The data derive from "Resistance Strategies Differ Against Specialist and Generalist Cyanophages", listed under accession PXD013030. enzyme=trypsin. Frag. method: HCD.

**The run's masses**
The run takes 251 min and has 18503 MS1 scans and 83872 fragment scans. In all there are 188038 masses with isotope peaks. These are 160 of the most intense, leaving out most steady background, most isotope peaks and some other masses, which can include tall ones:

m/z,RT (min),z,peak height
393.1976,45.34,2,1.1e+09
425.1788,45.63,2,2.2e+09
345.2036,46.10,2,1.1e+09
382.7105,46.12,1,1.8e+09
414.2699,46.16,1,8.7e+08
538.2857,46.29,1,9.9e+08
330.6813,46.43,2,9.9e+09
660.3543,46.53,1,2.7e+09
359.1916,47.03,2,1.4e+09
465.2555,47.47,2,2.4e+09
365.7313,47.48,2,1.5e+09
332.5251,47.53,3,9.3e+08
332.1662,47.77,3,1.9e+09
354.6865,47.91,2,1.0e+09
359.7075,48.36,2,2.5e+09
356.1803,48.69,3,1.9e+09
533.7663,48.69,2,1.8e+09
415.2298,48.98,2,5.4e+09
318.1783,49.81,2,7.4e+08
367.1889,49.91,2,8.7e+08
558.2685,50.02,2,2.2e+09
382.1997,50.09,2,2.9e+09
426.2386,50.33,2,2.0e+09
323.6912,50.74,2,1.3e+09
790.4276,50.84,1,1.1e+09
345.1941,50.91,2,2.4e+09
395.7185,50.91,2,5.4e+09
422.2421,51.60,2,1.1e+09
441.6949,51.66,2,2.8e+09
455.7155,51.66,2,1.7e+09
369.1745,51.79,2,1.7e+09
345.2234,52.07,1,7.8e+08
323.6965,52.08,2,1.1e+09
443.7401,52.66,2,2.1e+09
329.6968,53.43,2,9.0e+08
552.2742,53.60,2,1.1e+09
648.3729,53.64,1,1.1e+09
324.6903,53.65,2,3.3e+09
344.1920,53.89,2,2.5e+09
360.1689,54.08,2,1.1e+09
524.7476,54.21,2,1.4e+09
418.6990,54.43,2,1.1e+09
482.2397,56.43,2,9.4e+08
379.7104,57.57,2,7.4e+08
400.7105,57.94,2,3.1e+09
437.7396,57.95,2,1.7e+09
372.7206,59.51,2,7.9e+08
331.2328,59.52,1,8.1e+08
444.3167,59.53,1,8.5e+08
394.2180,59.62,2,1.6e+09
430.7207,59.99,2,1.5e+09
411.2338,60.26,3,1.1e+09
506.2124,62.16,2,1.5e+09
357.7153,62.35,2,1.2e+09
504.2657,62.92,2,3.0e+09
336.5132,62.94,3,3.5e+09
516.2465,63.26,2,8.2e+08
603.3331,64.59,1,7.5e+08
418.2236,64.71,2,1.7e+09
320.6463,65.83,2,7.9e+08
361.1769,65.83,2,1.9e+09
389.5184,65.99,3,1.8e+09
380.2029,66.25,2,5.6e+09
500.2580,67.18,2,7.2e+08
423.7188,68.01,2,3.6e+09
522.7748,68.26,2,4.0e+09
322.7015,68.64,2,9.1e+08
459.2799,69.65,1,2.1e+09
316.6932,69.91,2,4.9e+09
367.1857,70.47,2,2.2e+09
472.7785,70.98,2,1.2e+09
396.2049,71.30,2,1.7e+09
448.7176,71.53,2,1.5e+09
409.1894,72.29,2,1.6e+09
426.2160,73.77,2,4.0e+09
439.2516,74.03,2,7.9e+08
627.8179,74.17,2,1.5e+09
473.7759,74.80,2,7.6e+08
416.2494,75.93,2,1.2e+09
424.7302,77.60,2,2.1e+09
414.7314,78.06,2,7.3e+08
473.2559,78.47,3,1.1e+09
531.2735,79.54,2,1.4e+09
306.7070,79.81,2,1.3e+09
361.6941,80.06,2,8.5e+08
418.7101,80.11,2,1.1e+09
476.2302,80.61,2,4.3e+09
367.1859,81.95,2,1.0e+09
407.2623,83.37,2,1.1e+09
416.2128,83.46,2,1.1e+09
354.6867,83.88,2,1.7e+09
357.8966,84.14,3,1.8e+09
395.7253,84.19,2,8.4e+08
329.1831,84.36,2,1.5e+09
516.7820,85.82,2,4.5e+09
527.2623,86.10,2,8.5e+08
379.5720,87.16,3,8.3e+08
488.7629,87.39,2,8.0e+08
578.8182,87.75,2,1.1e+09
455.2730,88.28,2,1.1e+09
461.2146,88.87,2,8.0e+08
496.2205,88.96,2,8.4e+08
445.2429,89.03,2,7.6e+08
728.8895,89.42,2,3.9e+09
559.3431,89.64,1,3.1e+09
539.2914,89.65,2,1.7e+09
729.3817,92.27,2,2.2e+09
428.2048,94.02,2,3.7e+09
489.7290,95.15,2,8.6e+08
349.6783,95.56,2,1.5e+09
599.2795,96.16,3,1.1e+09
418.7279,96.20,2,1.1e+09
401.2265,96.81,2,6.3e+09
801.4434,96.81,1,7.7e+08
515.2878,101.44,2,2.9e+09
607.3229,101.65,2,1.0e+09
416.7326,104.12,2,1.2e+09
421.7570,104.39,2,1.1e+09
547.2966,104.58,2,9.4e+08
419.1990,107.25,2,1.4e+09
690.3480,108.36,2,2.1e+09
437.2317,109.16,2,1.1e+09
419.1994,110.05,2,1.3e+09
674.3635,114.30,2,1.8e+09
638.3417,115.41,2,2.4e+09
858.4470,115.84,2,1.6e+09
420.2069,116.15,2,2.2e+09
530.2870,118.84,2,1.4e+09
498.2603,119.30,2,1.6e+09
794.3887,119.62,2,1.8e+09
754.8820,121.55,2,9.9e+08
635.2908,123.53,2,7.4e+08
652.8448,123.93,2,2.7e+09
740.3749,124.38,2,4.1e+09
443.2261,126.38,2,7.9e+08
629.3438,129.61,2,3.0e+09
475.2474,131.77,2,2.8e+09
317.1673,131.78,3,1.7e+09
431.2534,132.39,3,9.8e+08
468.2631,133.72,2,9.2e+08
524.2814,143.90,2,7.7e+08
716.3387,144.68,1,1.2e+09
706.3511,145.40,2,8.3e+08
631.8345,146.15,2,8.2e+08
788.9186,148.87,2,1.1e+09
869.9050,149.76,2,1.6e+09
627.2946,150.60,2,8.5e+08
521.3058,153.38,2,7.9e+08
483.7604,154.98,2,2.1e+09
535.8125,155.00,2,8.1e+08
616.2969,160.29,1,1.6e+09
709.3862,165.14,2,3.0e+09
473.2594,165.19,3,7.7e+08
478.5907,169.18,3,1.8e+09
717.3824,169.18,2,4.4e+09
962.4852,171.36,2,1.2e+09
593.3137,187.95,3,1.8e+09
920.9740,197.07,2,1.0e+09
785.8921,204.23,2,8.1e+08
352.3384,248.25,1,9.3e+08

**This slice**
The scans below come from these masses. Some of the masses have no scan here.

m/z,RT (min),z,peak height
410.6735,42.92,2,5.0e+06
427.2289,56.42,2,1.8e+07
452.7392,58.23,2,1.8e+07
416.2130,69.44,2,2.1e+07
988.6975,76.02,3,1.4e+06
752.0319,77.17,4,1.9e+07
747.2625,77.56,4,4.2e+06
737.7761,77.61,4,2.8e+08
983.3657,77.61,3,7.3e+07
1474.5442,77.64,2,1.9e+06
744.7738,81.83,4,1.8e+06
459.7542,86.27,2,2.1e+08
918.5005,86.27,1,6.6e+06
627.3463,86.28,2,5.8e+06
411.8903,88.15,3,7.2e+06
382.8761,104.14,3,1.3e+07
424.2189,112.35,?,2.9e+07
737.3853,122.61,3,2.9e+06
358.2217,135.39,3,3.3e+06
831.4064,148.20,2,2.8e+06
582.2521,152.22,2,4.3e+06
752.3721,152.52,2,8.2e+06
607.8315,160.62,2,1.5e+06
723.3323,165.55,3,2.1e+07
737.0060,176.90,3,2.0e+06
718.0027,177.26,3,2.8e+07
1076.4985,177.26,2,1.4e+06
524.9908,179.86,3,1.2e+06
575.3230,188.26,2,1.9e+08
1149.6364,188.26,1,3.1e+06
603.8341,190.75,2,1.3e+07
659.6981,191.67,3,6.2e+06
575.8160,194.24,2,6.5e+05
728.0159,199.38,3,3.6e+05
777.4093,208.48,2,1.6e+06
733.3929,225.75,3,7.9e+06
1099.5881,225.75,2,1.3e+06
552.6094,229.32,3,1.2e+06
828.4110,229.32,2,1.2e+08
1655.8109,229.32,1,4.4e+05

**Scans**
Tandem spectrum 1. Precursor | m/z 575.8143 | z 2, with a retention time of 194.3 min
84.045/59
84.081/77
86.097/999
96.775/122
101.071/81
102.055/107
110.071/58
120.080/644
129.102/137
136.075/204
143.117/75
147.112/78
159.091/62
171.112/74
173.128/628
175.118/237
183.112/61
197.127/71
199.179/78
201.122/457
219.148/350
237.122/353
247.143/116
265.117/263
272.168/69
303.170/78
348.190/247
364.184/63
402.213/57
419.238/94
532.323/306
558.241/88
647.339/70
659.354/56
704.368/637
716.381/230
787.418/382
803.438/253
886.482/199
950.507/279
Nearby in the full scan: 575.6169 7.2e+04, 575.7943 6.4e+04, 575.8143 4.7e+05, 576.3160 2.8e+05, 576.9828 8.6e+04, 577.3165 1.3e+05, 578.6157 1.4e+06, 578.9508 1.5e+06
Interpreted peaks:
86.10 → immonium L/I
120.08 → immonium F
173.13 → a2
175.12 → y1
183.11 → b2-H2O
201.12 → b2
219.15 → internal FV-CO
247.14 → internal FV
348.19 → b3
402.21 → y3-NH3
419.24 → y3
532.32 → y4
704.37 → y6
803.44 → y7
950.51 → y8
Interpretation: SIFVGN[+0.9840]LPFR - very strong, 99%

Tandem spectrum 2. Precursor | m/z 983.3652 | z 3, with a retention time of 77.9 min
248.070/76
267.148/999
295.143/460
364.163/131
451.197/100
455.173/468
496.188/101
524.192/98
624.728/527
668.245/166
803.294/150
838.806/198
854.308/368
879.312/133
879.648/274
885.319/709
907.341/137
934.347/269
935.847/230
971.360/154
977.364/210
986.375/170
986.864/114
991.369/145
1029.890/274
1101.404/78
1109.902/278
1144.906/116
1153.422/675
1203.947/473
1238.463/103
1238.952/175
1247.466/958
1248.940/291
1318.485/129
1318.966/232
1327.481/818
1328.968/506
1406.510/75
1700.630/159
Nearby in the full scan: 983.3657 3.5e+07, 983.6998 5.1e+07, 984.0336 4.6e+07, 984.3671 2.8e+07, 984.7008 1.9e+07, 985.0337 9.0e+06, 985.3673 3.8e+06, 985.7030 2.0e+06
Interpreted peaks:
248.07 → internal C[+57.0215]S
267.15 → a2
295.14 → b2
364.16 → y3
455.17 → b3
496.19 → y9++
524.19 → y4
624.73 → y11++
668.25 → y6
803.29 → y14++
838.81 → y15++
854.31 → y8
885.32 → y24+++
907.34 → y16++
934.35 → y25+++
935.85 → y17++
986.38 → y18++
991.37 → y9
1029.89 → y19++
1109.90 → y20++
1144.91 → y21-NH3++
1153.42 → y21++
1203.95 → y22++
1238.46 → y23-H2O++
1238.95 → y23-NH3++
1247.47 → y23++
1318.97 → y24-NH3++
1327.48 → y24++
1700.63 → b15
Interpretation: FFC[+57.0215]STSC[+57.0215]STGHANNEPC[+57.0215]HGEGSC[+57.0215]GC[+57.0215]K - very strong, 99%

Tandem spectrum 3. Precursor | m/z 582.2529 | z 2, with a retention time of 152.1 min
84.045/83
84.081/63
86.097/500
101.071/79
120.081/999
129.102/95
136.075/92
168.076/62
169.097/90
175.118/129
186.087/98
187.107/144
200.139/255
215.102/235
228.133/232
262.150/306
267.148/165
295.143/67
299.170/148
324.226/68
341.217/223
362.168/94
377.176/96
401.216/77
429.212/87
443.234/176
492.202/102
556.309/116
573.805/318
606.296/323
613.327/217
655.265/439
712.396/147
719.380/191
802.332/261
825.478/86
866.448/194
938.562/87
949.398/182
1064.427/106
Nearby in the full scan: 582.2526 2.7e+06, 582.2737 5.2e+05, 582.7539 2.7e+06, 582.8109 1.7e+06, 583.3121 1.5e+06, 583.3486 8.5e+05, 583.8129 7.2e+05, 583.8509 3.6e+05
Interpreted peaks:
120.08 → immonium F
136.08 → immonium Y
175.12 → y1
187.11 → a2
215.10 → b2
262.15 → y2
267.15 → internal FF-CO
295.14 → internal FF
362.17 → b3
377.18 → y3
492.20 → y4
655.27 → y5
802.33 → y6
949.40 → y7
1064.43 → y8
Interpretation: VDFFYDDSR - very strong, 99%
Likely co-fragmented peptide: QGLFLYGNPR (2+), giving b2 186.09, b3 299.17, y4 443.23, y5 606.30, y6 719.38, y7 866.45

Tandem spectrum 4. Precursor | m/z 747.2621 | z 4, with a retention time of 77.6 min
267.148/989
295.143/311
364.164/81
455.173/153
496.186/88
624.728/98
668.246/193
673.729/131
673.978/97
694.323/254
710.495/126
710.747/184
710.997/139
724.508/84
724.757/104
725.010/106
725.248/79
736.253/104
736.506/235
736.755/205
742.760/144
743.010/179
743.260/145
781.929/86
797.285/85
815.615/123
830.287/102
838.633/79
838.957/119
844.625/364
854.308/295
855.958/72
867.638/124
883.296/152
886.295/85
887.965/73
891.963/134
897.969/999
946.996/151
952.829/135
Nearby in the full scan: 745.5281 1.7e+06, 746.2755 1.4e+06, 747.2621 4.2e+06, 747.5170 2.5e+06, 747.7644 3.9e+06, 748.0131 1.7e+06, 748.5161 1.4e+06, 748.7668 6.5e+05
Interpreted peaks:
267.15 → a2
295.14 → b2
364.16 → y3
455.17 → b3
496.19 → y9++
624.73 → y11++
668.25 → y6
673.73 → y24++++
673.98 → y24++++ 13C
710.50 → y25++++
710.75 → y25++++ 13C
711.00 → y25++++ 13C2
742.76 → prec-H2O++++
743.01 → prec-NH3++++
743.26 → prec-NH3++++ 13C
781.93 → y21+++
797.29 → y7
815.62 → y22+++
844.63 → y23+++
854.31 → y8
897.97 → y24+++
947.00 → y25+++
Interpretation: FFC[+57.0215]STSC[+57.0215]STGHANNEPC[+57.0215]HGEGSC[+57.0215]GC[+57.0215]K plus a calcium ion in place of two protons (+37.947 Da), site not determined - weak, 40%; alternatively something unlisted - weak, 60%

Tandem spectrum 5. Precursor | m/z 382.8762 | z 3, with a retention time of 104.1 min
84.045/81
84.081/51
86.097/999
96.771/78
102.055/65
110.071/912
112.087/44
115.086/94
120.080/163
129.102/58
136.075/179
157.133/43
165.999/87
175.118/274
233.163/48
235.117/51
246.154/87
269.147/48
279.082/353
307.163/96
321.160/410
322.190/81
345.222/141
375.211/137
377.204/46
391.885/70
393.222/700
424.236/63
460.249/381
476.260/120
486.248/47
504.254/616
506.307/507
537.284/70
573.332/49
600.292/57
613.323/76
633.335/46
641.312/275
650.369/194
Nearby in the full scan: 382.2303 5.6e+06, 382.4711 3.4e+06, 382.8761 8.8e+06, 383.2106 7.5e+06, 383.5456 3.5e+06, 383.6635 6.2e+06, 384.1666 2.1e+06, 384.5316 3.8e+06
Interpreted peaks:
84.05 → immonium E-H2O
86.10 → immonium L/I
102.06 → immonium E
110.07 → immonium H
112.09 → immonium R-NH3
120.08 → immonium F
175.12 → y1
246.15 → y2
307.16 → y7+++
321.16 → b5++
322.19 → y5++
375.21 → b3
377.20 → prec-NH3+++
393.22 → y3
476.26 → a4
486.25 → b4-H2O
504.25 → b4
506.31 → y4
641.31 → b5
Interpretation: RAFEHIFAR - very strong, 99%

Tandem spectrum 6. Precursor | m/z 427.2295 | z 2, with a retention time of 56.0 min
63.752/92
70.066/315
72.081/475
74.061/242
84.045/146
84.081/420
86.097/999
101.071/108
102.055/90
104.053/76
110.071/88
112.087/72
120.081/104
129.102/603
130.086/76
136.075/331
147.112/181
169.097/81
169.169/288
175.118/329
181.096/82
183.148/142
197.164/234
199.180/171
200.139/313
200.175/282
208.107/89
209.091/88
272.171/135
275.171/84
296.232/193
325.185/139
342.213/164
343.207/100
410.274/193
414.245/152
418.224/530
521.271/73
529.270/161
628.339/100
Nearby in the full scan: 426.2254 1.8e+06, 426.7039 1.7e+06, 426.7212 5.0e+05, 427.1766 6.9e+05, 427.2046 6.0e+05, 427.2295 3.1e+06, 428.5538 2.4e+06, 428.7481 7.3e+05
Interpreted peaks:
70.07 → immonium P
72.08 → immonium V
84.05 → immonium Q-NH3
101.07 → a1
112.09 → immonium R-NH3
175.12 → y1
208.11 → b2-H2O
209.09 → b2-NH3
272.17 → y2
325.19 → b3
343.21 → y3
414.25 → y4
418.22 → prec-H2O++
529.27 → y5
628.34 → y6
Interpretation: QPVDAAPR - very strong, 99%

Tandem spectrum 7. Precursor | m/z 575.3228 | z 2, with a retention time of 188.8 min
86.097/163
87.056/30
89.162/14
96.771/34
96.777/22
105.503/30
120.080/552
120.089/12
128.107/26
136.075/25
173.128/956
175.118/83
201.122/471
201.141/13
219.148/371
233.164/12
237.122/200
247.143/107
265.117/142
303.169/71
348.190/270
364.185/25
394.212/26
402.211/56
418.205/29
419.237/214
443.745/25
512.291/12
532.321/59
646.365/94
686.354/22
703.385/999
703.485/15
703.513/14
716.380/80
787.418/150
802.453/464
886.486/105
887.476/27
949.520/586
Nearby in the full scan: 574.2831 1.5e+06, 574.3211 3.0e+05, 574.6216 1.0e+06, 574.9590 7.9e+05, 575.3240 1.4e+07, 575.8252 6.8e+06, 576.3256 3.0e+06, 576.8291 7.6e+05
Compared with scan 1, this peptide measures about 0.98 Da lighter. Recurring here: that scan's b2, b3, y1, y3 and y4. Moved by the same mass: scan 1's y6 to 703.39, y7 to 802.45, y8 to 949.52.
Interpreted peaks:
86.10 → immonium L/I
87.06 → immonium N
120.08 → immonium F
173.13 → a2
175.12 → y1
201.12 → b2
219.15 → internal FV-CO
247.14 → internal FV
348.19 → b3
402.21 → y3-NH3
418.21 → internal FVGN
419.24 → y3
532.32 → y4
646.37 → y5
686.35 → y6-NH3
703.39 → y6
802.45 → y7
949.52 → y8
Interpretation: SIFVGNLPFR - very strong, 99%

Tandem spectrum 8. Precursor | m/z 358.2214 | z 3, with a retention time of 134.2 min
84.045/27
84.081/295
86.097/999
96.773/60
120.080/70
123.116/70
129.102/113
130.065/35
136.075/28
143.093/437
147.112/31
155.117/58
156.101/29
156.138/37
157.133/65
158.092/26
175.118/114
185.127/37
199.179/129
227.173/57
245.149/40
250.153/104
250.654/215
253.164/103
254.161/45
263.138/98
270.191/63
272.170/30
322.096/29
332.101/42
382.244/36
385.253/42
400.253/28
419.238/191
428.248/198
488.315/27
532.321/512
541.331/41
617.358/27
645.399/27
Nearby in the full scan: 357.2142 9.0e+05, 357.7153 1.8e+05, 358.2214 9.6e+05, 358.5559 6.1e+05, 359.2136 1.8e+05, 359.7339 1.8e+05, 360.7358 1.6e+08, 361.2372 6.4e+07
Interpreted peaks: -
Interpretation: none found

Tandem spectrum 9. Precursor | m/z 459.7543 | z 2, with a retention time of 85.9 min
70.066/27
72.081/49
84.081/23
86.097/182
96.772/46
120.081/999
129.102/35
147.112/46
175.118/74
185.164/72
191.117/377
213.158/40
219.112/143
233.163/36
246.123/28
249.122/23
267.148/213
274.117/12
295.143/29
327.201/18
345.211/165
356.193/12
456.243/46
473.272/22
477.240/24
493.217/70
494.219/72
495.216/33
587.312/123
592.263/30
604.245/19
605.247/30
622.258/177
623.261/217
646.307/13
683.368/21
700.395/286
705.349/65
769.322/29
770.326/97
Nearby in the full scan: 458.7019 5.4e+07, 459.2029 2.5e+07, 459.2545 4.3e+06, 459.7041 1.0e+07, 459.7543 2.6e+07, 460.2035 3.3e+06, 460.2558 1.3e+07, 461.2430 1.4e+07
Interpreted peaks:
70.07 → immonium P
84.08 → immonium K-NH3
86.10 → immonium L/I
120.08 → immonium F
129.10 → y1-H2O
147.11 → y1
191.12 → a2
219.11 → b2
327.20 → y3-H2O
345.21 → y3
356.19 → internal LNQ
456.24 → y4-NH3
473.27 → y4
587.31 → y5
683.37 → y6-NH3
700.40 → y6
Interpretation: AFLNQPTK - very strong, 99%

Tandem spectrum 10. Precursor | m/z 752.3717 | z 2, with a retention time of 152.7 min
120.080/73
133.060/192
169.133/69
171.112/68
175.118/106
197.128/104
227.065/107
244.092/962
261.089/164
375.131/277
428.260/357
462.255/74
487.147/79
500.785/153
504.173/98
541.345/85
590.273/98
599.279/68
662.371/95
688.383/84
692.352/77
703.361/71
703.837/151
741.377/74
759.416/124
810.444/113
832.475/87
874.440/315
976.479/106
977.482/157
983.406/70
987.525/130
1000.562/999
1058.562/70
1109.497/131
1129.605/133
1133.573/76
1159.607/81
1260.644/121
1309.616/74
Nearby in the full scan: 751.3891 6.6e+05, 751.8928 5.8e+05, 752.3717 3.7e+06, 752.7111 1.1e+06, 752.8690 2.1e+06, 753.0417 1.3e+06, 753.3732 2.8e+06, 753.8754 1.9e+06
Interpreted peaks:
171.11 → internal GL
227.07 → b2-NH3
244.09 → b2
261.09 → internal ME
375.13 → b3
462.26 → y4
487.15 → b4-NH3
500.79 → y10++
504.17 → b4
662.37 → y6
832.48 → y8
1000.56 → y10
1129.61 → y11
1260.64 → y12
Interpretation: DQMEPAGLTVSDLK - strong, 90%

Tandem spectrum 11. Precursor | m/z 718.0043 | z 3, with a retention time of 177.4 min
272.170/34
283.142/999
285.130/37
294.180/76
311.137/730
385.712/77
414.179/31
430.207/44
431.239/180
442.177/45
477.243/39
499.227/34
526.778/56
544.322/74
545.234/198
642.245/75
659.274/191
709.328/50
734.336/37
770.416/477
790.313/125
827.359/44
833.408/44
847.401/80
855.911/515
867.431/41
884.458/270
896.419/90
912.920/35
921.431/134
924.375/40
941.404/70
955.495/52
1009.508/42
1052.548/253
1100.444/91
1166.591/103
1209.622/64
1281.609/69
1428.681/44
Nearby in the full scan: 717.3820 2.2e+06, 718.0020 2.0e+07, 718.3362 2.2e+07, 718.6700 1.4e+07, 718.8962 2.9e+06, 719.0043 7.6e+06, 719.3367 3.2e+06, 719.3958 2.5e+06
Interpreted peaks:
283.14 → a2
294.18 → y2
311.14 → b2
385.71 → y6++
414.18 → a3
430.21 → internal PGQF
431.24 → y3
442.18 → b3
477.24 → internal PEIH
526.78 → y9++
544.32 → y4
545.23 → internal PGQFD
659.27 → internal PGQFDN
770.42 → y6
847.40 → y15-NH3++
855.91 → y15++
867.43 → y7-NH3
884.46 → y7
912.92 → y16-NH3++
921.43 → y16++
955.50 → y8
1052.55 → y9
1100.44 → b9
1166.59 → y10
1281.61 → y11
1428.68 → y12
Interpretation: YFMPGQFDNPANPEIHFK - very strong, 99%

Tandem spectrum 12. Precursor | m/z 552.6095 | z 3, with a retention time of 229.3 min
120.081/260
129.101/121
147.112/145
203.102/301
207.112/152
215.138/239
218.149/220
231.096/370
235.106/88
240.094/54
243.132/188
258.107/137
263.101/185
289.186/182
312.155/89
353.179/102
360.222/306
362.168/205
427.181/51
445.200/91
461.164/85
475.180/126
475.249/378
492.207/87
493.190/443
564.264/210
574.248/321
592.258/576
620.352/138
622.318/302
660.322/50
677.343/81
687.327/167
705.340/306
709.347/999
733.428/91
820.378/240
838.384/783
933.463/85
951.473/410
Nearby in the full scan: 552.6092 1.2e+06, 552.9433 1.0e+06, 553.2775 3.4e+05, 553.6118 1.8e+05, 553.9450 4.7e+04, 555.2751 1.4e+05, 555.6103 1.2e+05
Interpreted peaks:
120.08 → immonium F
129.10 → y1-H2O
147.11 → y1
203.10 → a2
207.11 → internal SF-CO
215.14 → internal LE-CO
218.15 → y2
231.10 → b2
235.11 → internal SF
243.13 → internal LE
258.11 → internal DAA
263.10 → internal FD
289.19 → y3
360.22 → y4
362.17 → internal FDV
475.18 → b4-H2O
475.25 → y5
493.19 → b4
564.26 → a5
574.25 → b5-H2O
592.26 → b5
622.32 → y6
677.34 → a6
687.33 → b6-H2O
705.34 → b6
709.35 → y7
820.38 → y8-H2O
838.38 → y8
933.46 → y9-H2O
951.47 → y9
Interpretation: TEFDVILESFDAAAK - very strong, 99%

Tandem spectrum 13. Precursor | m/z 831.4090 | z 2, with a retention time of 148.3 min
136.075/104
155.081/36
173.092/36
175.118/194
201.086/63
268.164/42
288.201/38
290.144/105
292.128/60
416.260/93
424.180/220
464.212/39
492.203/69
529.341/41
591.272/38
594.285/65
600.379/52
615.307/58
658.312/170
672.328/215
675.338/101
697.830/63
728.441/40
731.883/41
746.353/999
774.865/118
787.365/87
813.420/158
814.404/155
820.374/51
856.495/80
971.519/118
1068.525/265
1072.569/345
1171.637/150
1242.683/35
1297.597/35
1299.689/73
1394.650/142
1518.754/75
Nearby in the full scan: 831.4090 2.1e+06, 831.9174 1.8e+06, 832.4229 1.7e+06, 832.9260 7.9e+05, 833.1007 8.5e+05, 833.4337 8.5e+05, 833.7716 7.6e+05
Interpreted peaks:
155.08 → internal GP
175.12 → y1
268.16 → b3
290.14 → y2
424.18 → internal PPGGD
594.29 → b7
615.31 → y5
672.33 → y6
697.83 → y14++
746.35 → y15++
774.87 → y16++
1068.53 → y10
1297.60 → y13
1394.65 → y14
Interpretation: LGPPGGDPAIDGPLDDR - very strong, 99%
Likely co-fragmented peptide: AEYGAVTDQQALGALR (2+), giving b2 201.09, y2 288.20, y4 416.26, b5 492.20, y5 529.34, b6 591.27, y6 600.38, y7 728.44, y8 856.50, y9 971.52, y10 1072.57, y11 1171.64, y12 1242.68, y13 1299.69

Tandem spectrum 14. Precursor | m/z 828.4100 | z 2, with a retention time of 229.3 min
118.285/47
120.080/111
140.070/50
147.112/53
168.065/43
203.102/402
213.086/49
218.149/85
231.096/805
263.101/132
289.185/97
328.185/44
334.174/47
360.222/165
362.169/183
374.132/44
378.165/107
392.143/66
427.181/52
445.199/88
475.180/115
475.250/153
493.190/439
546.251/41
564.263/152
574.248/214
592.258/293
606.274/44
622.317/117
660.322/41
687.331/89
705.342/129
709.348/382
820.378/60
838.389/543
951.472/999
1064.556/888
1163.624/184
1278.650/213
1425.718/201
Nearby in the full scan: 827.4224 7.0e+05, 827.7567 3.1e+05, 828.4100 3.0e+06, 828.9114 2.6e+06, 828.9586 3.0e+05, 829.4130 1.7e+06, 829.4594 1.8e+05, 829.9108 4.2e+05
Same neutral mass as scan 12, in a different charge state and at about the same time. Recurring here: that scan's y2, y3, y4, y5, y6, y7, y8 and y9.
Interpreted peaks:
120.08 → immonium F
147.11 → y1
203.10 → a2
213.09 → b2-H2O
218.15 → y2
231.10 → b2
263.10 → internal FD
289.19 → y3
328.19 → internal DVI
360.22 → y4
362.17 → internal FDV
374.13 → internal EFD-H2O
378.17 → b3
392.14 → internal EFD
475.18 → b4-H2O
475.25 → y5
493.19 → b4
564.26 → a5
574.25 → b5-H2O
592.26 → b5
622.32 → y6
687.33 → b6-H2O
705.34 → b6
709.35 → y7
820.38 → y8-H2O
838.39 → y8
951.47 → y9
1064.56 → y10
1163.62 → y11
1278.65 → y12
1425.72 → y13
Interpretation: TEFDVILESFDAAAK - very strong, 99%

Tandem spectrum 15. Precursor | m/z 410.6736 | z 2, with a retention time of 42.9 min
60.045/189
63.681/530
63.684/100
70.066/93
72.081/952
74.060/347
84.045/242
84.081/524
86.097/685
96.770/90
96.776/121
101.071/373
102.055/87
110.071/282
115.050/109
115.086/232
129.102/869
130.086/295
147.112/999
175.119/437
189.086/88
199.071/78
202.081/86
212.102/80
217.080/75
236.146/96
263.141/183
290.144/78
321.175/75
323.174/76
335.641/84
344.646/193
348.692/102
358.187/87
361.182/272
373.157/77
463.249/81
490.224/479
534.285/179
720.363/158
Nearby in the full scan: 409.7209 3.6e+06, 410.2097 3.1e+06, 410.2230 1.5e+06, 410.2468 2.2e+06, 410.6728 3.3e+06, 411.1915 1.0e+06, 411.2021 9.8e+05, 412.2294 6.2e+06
Interpreted peaks:
60.05 → immonium S
84.05 → immonium E-H2O
102.06 → immonium E
115.05 → b2
175.12 → y1
202.08 → b3
290.14 → y2
344.65 → y6-H2O++
361.18 → y3
373.16 → y7-H2O++
490.22 → y4
Interpretation: GGSEEADR - very strong, 99%

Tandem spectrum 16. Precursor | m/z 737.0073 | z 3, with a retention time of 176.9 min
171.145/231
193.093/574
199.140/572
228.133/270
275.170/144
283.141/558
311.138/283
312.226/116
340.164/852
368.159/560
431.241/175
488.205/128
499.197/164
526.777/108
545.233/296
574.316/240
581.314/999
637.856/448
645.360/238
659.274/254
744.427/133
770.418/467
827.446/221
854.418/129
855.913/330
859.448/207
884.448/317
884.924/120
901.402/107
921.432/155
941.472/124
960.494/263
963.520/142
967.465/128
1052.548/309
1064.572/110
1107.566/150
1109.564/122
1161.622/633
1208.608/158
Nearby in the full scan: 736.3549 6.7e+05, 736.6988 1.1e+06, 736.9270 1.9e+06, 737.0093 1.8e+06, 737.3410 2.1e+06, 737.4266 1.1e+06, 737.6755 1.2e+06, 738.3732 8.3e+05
Interpreted peaks:
283.14 → internal PGQ
340.16 → a2
368.16 → b2
431.24 → y3
499.20 → b3
526.78 → y9++
545.23 → internal PGQFD
659.27 → internal PGQFDN
770.42 → y6
855.91 → y15++
921.43 → y16++
1052.55 → y9
Interpretation: [+57.0215]-YFMPGQFDNPANPEIHFK - very weak, 35%; alternatively something unlisted - moderate, 65%

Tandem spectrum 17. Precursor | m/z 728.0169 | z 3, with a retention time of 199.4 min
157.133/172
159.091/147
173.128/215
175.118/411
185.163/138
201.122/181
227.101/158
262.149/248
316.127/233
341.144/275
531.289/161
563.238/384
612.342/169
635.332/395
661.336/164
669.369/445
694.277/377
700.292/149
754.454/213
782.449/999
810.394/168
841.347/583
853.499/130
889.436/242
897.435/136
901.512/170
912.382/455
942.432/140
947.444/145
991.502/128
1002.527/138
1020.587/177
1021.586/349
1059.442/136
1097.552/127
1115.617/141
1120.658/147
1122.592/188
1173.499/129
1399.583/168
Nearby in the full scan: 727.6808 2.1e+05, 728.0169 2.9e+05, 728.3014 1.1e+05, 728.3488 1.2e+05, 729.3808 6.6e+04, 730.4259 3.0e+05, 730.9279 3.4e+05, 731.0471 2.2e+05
Interpreted peaks:
175.12 → y1
227.10 → internal PE
262.15 → y2
341.14 → internal PEN
563.24 → y5
612.34 → b6
635.33 → b12++
669.37 → b7
694.28 → y6
700.29 → y12++
754.45 → a8
782.45 → b8
841.35 → y7
912.38 → y8
1059.44 → y9
1122.59 → b11
1173.50 → y10
1399.58 → y12
Interpretation: RGADLVGLPENFAFMGEDSR with an M+1 precursor - very strong, 99%

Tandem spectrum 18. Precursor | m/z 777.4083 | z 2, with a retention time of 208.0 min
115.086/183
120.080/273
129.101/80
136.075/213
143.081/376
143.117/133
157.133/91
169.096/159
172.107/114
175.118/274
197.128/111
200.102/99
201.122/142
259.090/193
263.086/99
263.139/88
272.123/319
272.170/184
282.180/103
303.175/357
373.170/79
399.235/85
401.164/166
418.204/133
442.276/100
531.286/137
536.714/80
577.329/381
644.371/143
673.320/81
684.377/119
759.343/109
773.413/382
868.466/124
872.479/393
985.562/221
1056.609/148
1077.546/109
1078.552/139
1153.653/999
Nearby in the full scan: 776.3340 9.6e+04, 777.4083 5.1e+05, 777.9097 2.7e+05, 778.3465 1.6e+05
Interpreted peaks:
115.09 → a2
143.08 → b2
169.10 → internal PA
175.12 → y1
259.09 → internal EE
272.12 → b3
282.18 → internal PAL
303.18 → y2
373.17 → a4
401.16 → b4
418.20 → y3
531.29 → y4
577.33 → y10++
644.37 → y5
773.41 → y6
872.48 → y7
985.56 → y8
1056.61 → y9
1153.65 → y10
Interpretation: AAEEPALVELLDQR - very strong, 99%

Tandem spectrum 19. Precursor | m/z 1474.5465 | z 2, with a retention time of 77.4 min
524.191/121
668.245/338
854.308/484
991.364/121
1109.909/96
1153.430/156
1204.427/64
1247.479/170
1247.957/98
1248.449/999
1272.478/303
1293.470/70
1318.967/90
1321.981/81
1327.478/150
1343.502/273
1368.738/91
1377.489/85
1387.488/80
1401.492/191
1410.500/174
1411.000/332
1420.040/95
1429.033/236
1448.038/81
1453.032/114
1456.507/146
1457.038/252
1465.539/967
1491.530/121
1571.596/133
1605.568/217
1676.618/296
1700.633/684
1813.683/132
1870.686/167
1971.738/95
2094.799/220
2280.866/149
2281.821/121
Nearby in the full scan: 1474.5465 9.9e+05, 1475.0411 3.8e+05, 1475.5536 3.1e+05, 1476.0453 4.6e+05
Same neutral mass as scan 2, in a different charge state and at about the same time. Recurring here: scan 2's y4, y6, y8, y9, y20++, y21++, y23++ and y24++.
Interpreted peaks:
524.19 → y4
668.25 → y6
854.31 → y8
991.36 → y9
1109.91 → y20++
1153.43 → y21++
1204.43 → b22-NH3++
1247.48 → y23++
1248.45 → y11
1272.48 → b11
1318.97 → y24-NH3++
1327.48 → y24++
1343.50 → b12
1377.49 → y12
1401.49 → b25++
1465.54 → prec-H2O++
1491.53 → y13
1571.60 → b14
1605.57 → y14
1676.62 → y15
1700.63 → b15
1813.68 → y16
1870.69 → y17
1971.74 → y18
2094.80 → b18
2280.87 → b20
Interpretation: FFC[+57.0215]STSC[+57.0215]STGHANNEPC[+57.0215]HGEGSC[+57.0215]GC[+57.0215]K - very strong, 99%

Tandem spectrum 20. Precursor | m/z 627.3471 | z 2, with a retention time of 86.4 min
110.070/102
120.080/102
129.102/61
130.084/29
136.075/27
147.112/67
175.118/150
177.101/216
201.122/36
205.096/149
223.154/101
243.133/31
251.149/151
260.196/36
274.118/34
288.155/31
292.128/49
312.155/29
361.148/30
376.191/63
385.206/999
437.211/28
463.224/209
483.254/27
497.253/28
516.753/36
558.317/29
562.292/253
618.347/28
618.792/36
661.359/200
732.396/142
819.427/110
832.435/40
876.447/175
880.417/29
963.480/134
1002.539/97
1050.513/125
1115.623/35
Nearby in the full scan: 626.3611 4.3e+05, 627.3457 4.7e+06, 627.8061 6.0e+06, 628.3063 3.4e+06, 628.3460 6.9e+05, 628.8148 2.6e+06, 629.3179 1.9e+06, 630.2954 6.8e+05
Interpreted peaks:
110.07 → immonium H
129.10 → y1-H2O
130.08 → y1-NH3
147.11 → y1
223.15 → a2
251.15 → b2
260.20 → y2
437.21 → b4
497.25 → b9++
558.32 → y10++
880.42 → b8
1002.54 → y9
1115.62 → y10
Interpretation: HLADKEADILK with an M+1 precursor - very strong, 99%

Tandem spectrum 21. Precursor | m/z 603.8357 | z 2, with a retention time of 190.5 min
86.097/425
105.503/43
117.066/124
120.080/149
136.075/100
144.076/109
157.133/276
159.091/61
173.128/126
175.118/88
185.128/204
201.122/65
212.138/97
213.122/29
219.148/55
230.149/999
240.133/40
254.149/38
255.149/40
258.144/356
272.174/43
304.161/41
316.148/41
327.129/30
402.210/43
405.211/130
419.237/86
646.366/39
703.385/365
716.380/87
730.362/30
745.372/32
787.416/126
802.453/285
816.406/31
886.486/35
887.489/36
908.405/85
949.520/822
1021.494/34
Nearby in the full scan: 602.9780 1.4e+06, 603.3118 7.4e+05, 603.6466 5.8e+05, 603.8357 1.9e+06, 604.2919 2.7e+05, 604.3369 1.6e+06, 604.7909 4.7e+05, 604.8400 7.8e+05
Compared with scan 7, this peptide measures about 57.03 Da heavier. Recurring here: that scan's y1, y3, y5, y6, y7 and y8. Shifted by that mass: that scan's b2 to 258.14, b3 to 405.21.
Interpreted peaks:
86.10 → immonium L/I
117.07 → a1
120.08 → immonium F
175.12 → y1
230.15 → a2
240.13 → b2-H2O
258.14 → b2
402.21 → y3-NH3
405.21 → b3
419.24 → y3
646.37 → y5
703.39 → y6
802.45 → y7
949.52 → y8
Interpretation: [+57.0215]-SIFVGNLPFR - moderate, 65%; alternatively something unlisted - very weak, 35%

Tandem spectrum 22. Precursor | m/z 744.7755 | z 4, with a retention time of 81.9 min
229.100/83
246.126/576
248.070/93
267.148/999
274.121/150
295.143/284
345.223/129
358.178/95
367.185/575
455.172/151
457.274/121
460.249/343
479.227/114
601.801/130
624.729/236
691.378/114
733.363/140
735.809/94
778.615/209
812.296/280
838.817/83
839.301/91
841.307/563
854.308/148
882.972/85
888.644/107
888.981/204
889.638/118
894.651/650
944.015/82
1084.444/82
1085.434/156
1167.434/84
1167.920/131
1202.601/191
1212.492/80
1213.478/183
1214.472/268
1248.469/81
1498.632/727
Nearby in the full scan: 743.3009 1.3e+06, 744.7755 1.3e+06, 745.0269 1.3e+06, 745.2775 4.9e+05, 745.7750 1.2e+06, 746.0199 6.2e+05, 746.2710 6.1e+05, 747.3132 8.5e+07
Interpreted peaks:
248.07 → internal C[+57.0215]S
267.15 → a2
295.14 → b2
455.17 → b3
624.73 → y11++
778.62 → y21+++
812.30 → y22+++
838.82 → y15++
841.31 → y23+++
854.31 → y8
894.65 → y24+++
Interpretation: FFC[+57.0215]STS[+27.9949]C[+57.0215]STGHANNEPC[+57.0215]HGEGSC[+57.0215]GC[+57.0215]K - very weak, 10%; alternatively FFC[+57.0215]STSC[+57.0215]S[+27.9949]TGHANNEPC[+57.0215]HGEGSC[+57.0215]GC[+57.0215]K - very weak, 10%; alternatively FFC[+57.0215]S[+27.9949]TSC[+57.0215]STGHANNEPC[+57.0215]HGEGSC[+57.0215]GC[+57.0215]K - very weak, 5%; alternatively something unlisted - moderate, 75%
Positional isomers that this scan does not fully resolve.

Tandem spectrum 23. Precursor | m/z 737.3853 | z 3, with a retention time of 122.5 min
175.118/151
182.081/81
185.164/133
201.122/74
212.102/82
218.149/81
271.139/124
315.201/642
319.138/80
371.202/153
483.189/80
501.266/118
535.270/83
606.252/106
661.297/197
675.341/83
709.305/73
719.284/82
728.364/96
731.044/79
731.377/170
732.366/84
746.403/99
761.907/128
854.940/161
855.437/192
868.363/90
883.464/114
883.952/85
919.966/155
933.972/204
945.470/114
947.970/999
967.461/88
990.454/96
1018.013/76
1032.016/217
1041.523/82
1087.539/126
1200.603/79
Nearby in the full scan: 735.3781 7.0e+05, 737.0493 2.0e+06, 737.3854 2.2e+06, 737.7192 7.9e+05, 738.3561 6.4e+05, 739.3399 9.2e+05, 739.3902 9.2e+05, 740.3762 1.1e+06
Interpreted peaks:
201.12 → y2-NH3
218.15 → y2
315.20 → y3
371.20 → b3
501.27 → y5
731.04 → prec-H2O+++
731.38 → prec-NH3+++
761.91 → b14++
854.94 → b16++
855.44 → b16++ 13C
919.97 → y18++
947.97 → b18++
1018.01 → y20-H2O++
1032.02 → b20++
Interpretation: RVDLQRPGVAFGPEGEGEPAK with an M+1 precursor - strong, 90%

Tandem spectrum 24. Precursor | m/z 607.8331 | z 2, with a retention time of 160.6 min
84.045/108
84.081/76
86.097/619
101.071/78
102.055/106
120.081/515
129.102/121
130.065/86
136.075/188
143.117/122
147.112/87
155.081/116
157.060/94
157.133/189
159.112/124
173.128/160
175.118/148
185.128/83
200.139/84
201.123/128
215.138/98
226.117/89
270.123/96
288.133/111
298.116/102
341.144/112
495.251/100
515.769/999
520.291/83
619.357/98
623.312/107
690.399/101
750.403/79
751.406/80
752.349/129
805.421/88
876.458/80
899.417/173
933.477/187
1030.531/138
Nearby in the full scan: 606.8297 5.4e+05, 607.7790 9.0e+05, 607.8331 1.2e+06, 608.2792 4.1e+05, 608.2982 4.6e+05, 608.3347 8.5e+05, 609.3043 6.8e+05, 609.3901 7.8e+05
Interpreted peaks:
86.10 → immonium L/I
155.08 → internal PG
157.13 → a2
175.12 → y1
185.13 → b2
215.14 → internal TL
226.12 → internal PGA
341.14 → internal PGAD
515.77 → y10++
520.29 → y4
619.36 → y5
690.40 → y6
805.42 → y7
876.46 → y8
933.48 → y9
1030.53 → y10
Interpretation: ALPGADAVMTLR - very strong, 99%

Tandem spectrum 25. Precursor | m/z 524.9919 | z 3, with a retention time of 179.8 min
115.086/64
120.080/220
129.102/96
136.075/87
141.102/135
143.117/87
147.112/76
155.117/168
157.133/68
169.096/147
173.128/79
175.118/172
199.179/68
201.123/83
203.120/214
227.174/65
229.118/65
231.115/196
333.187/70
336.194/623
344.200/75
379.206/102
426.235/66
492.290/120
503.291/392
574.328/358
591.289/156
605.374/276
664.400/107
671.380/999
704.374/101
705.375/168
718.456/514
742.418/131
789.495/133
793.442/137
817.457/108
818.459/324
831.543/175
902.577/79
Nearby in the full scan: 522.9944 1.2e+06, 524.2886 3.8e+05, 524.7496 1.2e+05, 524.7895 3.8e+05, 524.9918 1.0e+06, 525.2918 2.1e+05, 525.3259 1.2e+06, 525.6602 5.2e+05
Interpreted peaks:
141.10 → internal AP-CO
169.10 → internal AP
175.12 → y1
199.18 → internal LL-CO
227.17 → internal LL
333.19 → y3
336.19 → y7++
379.21 → b3
492.29 → b4
503.29 → y5
574.33 → y6
605.37 → b5
671.38 → y7
718.46 → b6
742.42 → y8
831.54 → b7
902.58 → b8
Interpretation: IHQLLLLAPAGLTGR - very strong, 99%

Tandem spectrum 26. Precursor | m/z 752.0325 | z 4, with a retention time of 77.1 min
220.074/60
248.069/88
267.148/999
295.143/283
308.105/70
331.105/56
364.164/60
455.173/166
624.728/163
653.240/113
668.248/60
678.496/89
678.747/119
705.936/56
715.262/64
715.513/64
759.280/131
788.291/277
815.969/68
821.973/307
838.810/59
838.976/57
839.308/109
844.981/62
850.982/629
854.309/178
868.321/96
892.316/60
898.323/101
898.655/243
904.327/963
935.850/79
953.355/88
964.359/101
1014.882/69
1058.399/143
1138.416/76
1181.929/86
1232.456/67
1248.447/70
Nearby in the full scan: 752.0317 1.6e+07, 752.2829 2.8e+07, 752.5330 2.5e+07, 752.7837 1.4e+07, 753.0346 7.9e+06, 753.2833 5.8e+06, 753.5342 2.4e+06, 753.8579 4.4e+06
Against scan 19, this peptide measures about 57.02 Da heavier. Recurring here: scan 19's y6, y8 and y11. Moved by the same mass, divided by the ion's charge: that scan's y20++ to 1138.42, y21++ to 1181.93.
Interpreted peaks:
220.07 → internal C[+57.0215]S-CO
248.07 → internal C[+57.0215]S
267.15 → a2
295.14 → b2
308.11 → internal FC[+57.0215]
364.16 → y3
455.17 → b3
624.73 → y11++
668.25 → y6
678.50 → y24++++
678.75 → y24++++ 13C
705.94 → y19+++
715.26 → y25++++
715.51 → y25++++ 13C
759.28 → y20+++
788.29 → y21+++
821.97 → y22+++
838.81 → y15++
839.31 → y15++ 13C
850.98 → y23+++
854.31 → y8
904.33 → y24+++
935.85 → y16++
953.36 → y25+++
964.36 → y17++
1014.88 → y18++
1058.40 → y19++
1138.42 → y20++
1181.93 → y21++
1232.46 → y22++
1248.45 → y11
Interpretation: FFC[+57.0215]STSC[+57.0215]STGH[+57.0215]ANNEPC[+57.0215]HGEGSC[+57.0215]GC[+57.0215]K - moderate, 70%; alternatively something unlisted - very weak, 30%

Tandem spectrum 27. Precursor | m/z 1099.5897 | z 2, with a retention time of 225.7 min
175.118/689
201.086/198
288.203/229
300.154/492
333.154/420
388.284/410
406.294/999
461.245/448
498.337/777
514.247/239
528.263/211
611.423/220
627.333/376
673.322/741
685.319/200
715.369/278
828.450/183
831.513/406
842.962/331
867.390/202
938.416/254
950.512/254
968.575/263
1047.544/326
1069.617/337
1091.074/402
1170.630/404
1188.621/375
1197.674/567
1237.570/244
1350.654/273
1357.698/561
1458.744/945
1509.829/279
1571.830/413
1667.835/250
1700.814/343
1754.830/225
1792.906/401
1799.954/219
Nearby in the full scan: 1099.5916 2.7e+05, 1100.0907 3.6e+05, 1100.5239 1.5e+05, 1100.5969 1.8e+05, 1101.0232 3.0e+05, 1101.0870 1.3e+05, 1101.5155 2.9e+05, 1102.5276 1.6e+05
Interpreted peaks:
175.12 → y1
201.09 → b2
288.20 → y2
300.15 → b3
498.34 → y4
514.25 → b5
611.42 → y5
627.33 → b6
831.51 → y7
842.96 → y15++
968.58 → y8
1069.62 → y9
1091.07 → prec-NH3++
1197.67 → y11
1357.70 → y12
1458.74 → y13
1571.83 → y14
1700.81 → b16
1799.95 → y16
Interpretation: AEVVDLLTC[+57.0215]GATHGYLPLLR - strong, 90%

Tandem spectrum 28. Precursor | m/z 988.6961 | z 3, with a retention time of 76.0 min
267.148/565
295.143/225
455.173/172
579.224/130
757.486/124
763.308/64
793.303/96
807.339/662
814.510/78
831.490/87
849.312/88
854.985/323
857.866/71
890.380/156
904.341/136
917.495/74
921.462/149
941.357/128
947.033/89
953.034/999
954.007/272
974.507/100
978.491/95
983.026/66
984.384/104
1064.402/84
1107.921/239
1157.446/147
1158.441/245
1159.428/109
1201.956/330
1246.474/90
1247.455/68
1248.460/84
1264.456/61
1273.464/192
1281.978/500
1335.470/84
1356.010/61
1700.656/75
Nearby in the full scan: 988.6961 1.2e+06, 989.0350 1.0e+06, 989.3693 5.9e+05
Interpreted peaks:
267.15 → a2
295.14 → b2
455.17 → b3
983.03 → prec-NH3+++
1246.47 → y23-H2O++
1264.46 → y11
1335.47 → y24++
1700.66 → b15
Interpretation: FFC[+57.0215]STSC[+57.0215]STGHANNEP[+15.9949]C[+57.0215]HGEGSC[+57.0215]GC[+57.0215]K - very weak, 15%; alternatively FFC[+57.0215]STSC[+57.0215]STGHANNEPC[+57.0215]H[+15.9949]GEGSC[+57.0215]GC[+57.0215]K - very weak, 10%; alternatively FFC[+57.0215]STSC[+57.0215]STGH[+15.9949]ANNEPC[+57.0215]HGEGSC[+57.0215]GC[+57.0215]K - very weak, 5%; alternatively something unlisted - moderate, 70%
Positional isomers that this scan does not fully resolve.

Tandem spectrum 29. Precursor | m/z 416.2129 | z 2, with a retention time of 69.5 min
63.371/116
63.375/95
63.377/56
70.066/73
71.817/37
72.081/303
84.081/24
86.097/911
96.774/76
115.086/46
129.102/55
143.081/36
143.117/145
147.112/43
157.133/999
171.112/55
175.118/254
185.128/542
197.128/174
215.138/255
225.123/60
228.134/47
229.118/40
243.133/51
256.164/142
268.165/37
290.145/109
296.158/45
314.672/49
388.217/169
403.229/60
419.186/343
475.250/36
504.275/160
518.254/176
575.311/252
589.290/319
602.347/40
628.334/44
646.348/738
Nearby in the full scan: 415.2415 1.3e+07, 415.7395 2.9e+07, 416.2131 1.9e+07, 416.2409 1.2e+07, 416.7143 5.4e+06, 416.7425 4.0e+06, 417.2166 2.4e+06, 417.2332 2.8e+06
Interpreted peaks:
72.08 → immonium V
86.10 → immonium L/I
175.12 → y1
215.14 → a2
225.12 → b2-H2O
243.13 → b2
290.15 → y2
296.16 → b3-H2O
419.19 → y3
518.25 → y4
589.29 → y5
Interpretation: ELAVEDR - very strong, 99%

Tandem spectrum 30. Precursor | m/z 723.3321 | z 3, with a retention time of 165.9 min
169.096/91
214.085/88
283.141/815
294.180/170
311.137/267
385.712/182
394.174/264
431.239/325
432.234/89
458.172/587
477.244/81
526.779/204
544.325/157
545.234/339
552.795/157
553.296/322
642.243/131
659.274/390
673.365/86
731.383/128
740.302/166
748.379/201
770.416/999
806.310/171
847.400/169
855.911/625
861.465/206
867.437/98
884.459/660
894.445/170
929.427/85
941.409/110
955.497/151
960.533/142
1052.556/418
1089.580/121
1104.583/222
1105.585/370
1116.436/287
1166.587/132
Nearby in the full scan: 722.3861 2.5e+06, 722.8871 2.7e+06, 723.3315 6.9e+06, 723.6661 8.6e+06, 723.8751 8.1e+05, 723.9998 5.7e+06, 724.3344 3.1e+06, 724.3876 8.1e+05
Relative to scan 11, this peptide measures about 15.98 Da heavier. Recurring here: that scan's y6, y6++, y7, y8, y9, y9++, y10 and y15++. Moved by the same mass, divided by the ion's charge: that scan's b3 to 458.17, b9 to 1116.44, y16++ to 929.43.
Interpreted peaks:
169.10 → internal PA
283.14 → a2
294.18 → y2
311.14 → b2
385.71 → y6++
394.17 → b3-CH4SO
431.24 → y3
458.17 → b3
477.24 → internal PEIH
526.78 → y9++
544.33 → y4
545.23 → internal PGQFD
659.27 → internal PGQFDN
673.37 → y5
740.30 → b6
770.42 → y6
847.40 → y15-NH3++
855.91 → y15++
867.44 → y7-NH3
884.46 → y7
929.43 → y16++
955.50 → y8
1052.56 → y9
1116.44 → b9
1166.59 → y10
Interpretation: YFM[+15.9949]PGQFDNPANPEIHFK - very strong, 99%

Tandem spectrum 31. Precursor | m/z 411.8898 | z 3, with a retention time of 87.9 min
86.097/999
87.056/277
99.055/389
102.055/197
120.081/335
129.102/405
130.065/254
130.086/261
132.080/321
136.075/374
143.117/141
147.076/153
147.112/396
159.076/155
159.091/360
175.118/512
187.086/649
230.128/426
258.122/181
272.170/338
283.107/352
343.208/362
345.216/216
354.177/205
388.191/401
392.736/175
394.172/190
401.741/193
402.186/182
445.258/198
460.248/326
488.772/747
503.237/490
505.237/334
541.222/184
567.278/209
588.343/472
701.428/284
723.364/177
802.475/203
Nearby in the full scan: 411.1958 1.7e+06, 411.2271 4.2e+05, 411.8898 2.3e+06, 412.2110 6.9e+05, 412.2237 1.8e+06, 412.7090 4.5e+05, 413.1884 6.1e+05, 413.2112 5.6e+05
Interpreted peaks:
86.10 → immonium L/I
129.10 → y1-H2O
130.09 → y1-NH3
147.11 → y1
159.09 → immonium W
230.13 → a2
258.12 → b2
345.22 → y3
392.74 → y7-H2O++
401.74 → y7++
445.26 → y8++
488.77 → y9++
588.34 → y5
701.43 → y6
802.48 → y7
Interpretation: AWSSTLSRPTK - very strong, 99%

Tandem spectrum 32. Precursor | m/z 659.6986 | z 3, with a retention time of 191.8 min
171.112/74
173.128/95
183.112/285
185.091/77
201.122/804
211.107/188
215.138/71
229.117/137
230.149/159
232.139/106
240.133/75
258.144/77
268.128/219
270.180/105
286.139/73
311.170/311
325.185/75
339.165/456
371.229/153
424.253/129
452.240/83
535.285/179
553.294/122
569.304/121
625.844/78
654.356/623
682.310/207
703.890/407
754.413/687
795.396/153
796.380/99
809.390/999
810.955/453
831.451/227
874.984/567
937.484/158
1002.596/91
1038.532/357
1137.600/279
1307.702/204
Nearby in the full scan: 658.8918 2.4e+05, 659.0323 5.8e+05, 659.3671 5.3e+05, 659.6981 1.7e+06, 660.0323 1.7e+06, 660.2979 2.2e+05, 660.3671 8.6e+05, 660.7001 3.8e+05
Interpreted peaks:
171.11 → internal GI
201.12 → a2
211.11 → b2-H2O
215.14 → internal LT
229.12 → b2
230.15 → internal TK
232.14 → y2
258.14 → a3
268.13 → b3-H2O
270.18 → internal VGI
286.14 → b3
339.17 → b4-H2O
371.23 → internal LTVG
553.29 → b6-H2O
569.30 → y10++
625.84 → y11++
654.36 → y12++
703.89 → y13++
754.41 → y14++
809.39 → y7
810.96 → y15++
874.98 → y17++
937.48 → y8
1038.53 → y9
1137.60 → y10
1307.70 → y12
Interpretation: EVGALTVGIVTKPFGFEGR - very strong, 99%

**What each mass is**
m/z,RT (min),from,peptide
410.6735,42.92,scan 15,GGSEEADR
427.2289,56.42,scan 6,QPVDAAPR
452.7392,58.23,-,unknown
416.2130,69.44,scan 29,ELAVEDR
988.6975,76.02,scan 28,FFC[+57.0215]STSC[+57.0215]STGHANNEP[+15.9949]C[+57.0215]HGEGSC[+57.0215]GC[+57.0215]K (only a guess)
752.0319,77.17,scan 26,FFC[+57.0215]STSC[+57.0215]STGH[+57.0215]ANNEPC[+57.0215]HGEGSC[+57.0215]GC[+57.0215]K (uncertain)
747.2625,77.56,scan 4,FFC[+57.0215]STSC[+57.0215]STGHANNEPC[+57.0215]HGEGSC[+57.0215]GC[+57.0215]K with a calcium ion in place of two protons (+37.947 Da); the site is not settled (only a guess)
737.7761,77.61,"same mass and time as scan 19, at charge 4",FFC[+57.0215]STSC[+57.0215]STGHANNEPC[+57.0215]HGEGSC[+57.0215]GC[+57.0215]K
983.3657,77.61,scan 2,FFC[+57.0215]STSC[+57.0215]STGHANNEPC[+57.0215]HGEGSC[+57.0215]GC[+57.0215]K
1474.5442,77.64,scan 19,FFC[+57.0215]STSC[+57.0215]STGHANNEPC[+57.0215]HGEGSC[+57.0215]GC[+57.0215]K
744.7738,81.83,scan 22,FFC[+57.0215]STS[+27.9949]C[+57.0215]STGHANNEPC[+57.0215]HGEGSC[+57.0215]GC[+57.0215]K (only a guess)
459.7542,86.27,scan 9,AFLNQPTK
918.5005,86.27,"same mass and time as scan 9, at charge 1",AFLNQPTK
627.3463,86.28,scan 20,HLADKEADILK with an M+1 precursor
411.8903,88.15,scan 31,AWSSTLSRPTK
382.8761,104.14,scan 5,RAFEHIFAR
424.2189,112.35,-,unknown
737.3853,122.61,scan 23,RVDLQRPGVAFGPEGEGEPAK with an M+1 precursor
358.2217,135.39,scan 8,unknown
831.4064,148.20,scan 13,LGPPGGDPAIDGPLDDR
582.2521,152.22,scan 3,VDFFYDDSR
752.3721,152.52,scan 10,DQMEPAGLTVSDLK
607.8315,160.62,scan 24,ALPGADAVMTLR
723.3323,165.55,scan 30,YFM[+15.9949]PGQFDNPANPEIHFK
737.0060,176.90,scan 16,[+57.0215]-YFMPGQFDNPANPEIHFK (only a guess)
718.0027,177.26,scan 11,YFMPGQFDNPANPEIHFK
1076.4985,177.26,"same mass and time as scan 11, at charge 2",YFMPGQFDNPANPEIHFK
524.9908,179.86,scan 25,IHQLLLLAPAGLTGR
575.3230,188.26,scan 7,SIFVGNLPFR
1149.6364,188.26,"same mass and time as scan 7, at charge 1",SIFVGNLPFR
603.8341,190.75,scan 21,[+57.0215]-SIFVGNLPFR (uncertain)
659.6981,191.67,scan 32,EVGALTVGIVTKPFGFEGR
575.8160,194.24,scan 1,SIFVGN[+0.9840]LPFR
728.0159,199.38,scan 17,RGADLVGLPENFAFMGEDSR with an M+1 precursor
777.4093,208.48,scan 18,AAEEPALVELLDQR
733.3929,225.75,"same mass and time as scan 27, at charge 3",AEVVDLLTC[+57.0215]GATHGYLPLLR
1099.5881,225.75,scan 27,AEVVDLLTC[+57.0215]GATHGYLPLLR
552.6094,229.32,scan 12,TEFDVILESFDAAAK
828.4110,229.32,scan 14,TEFDVILESFDAAAK
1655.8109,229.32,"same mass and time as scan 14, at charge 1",TEFDVILESFDAAAK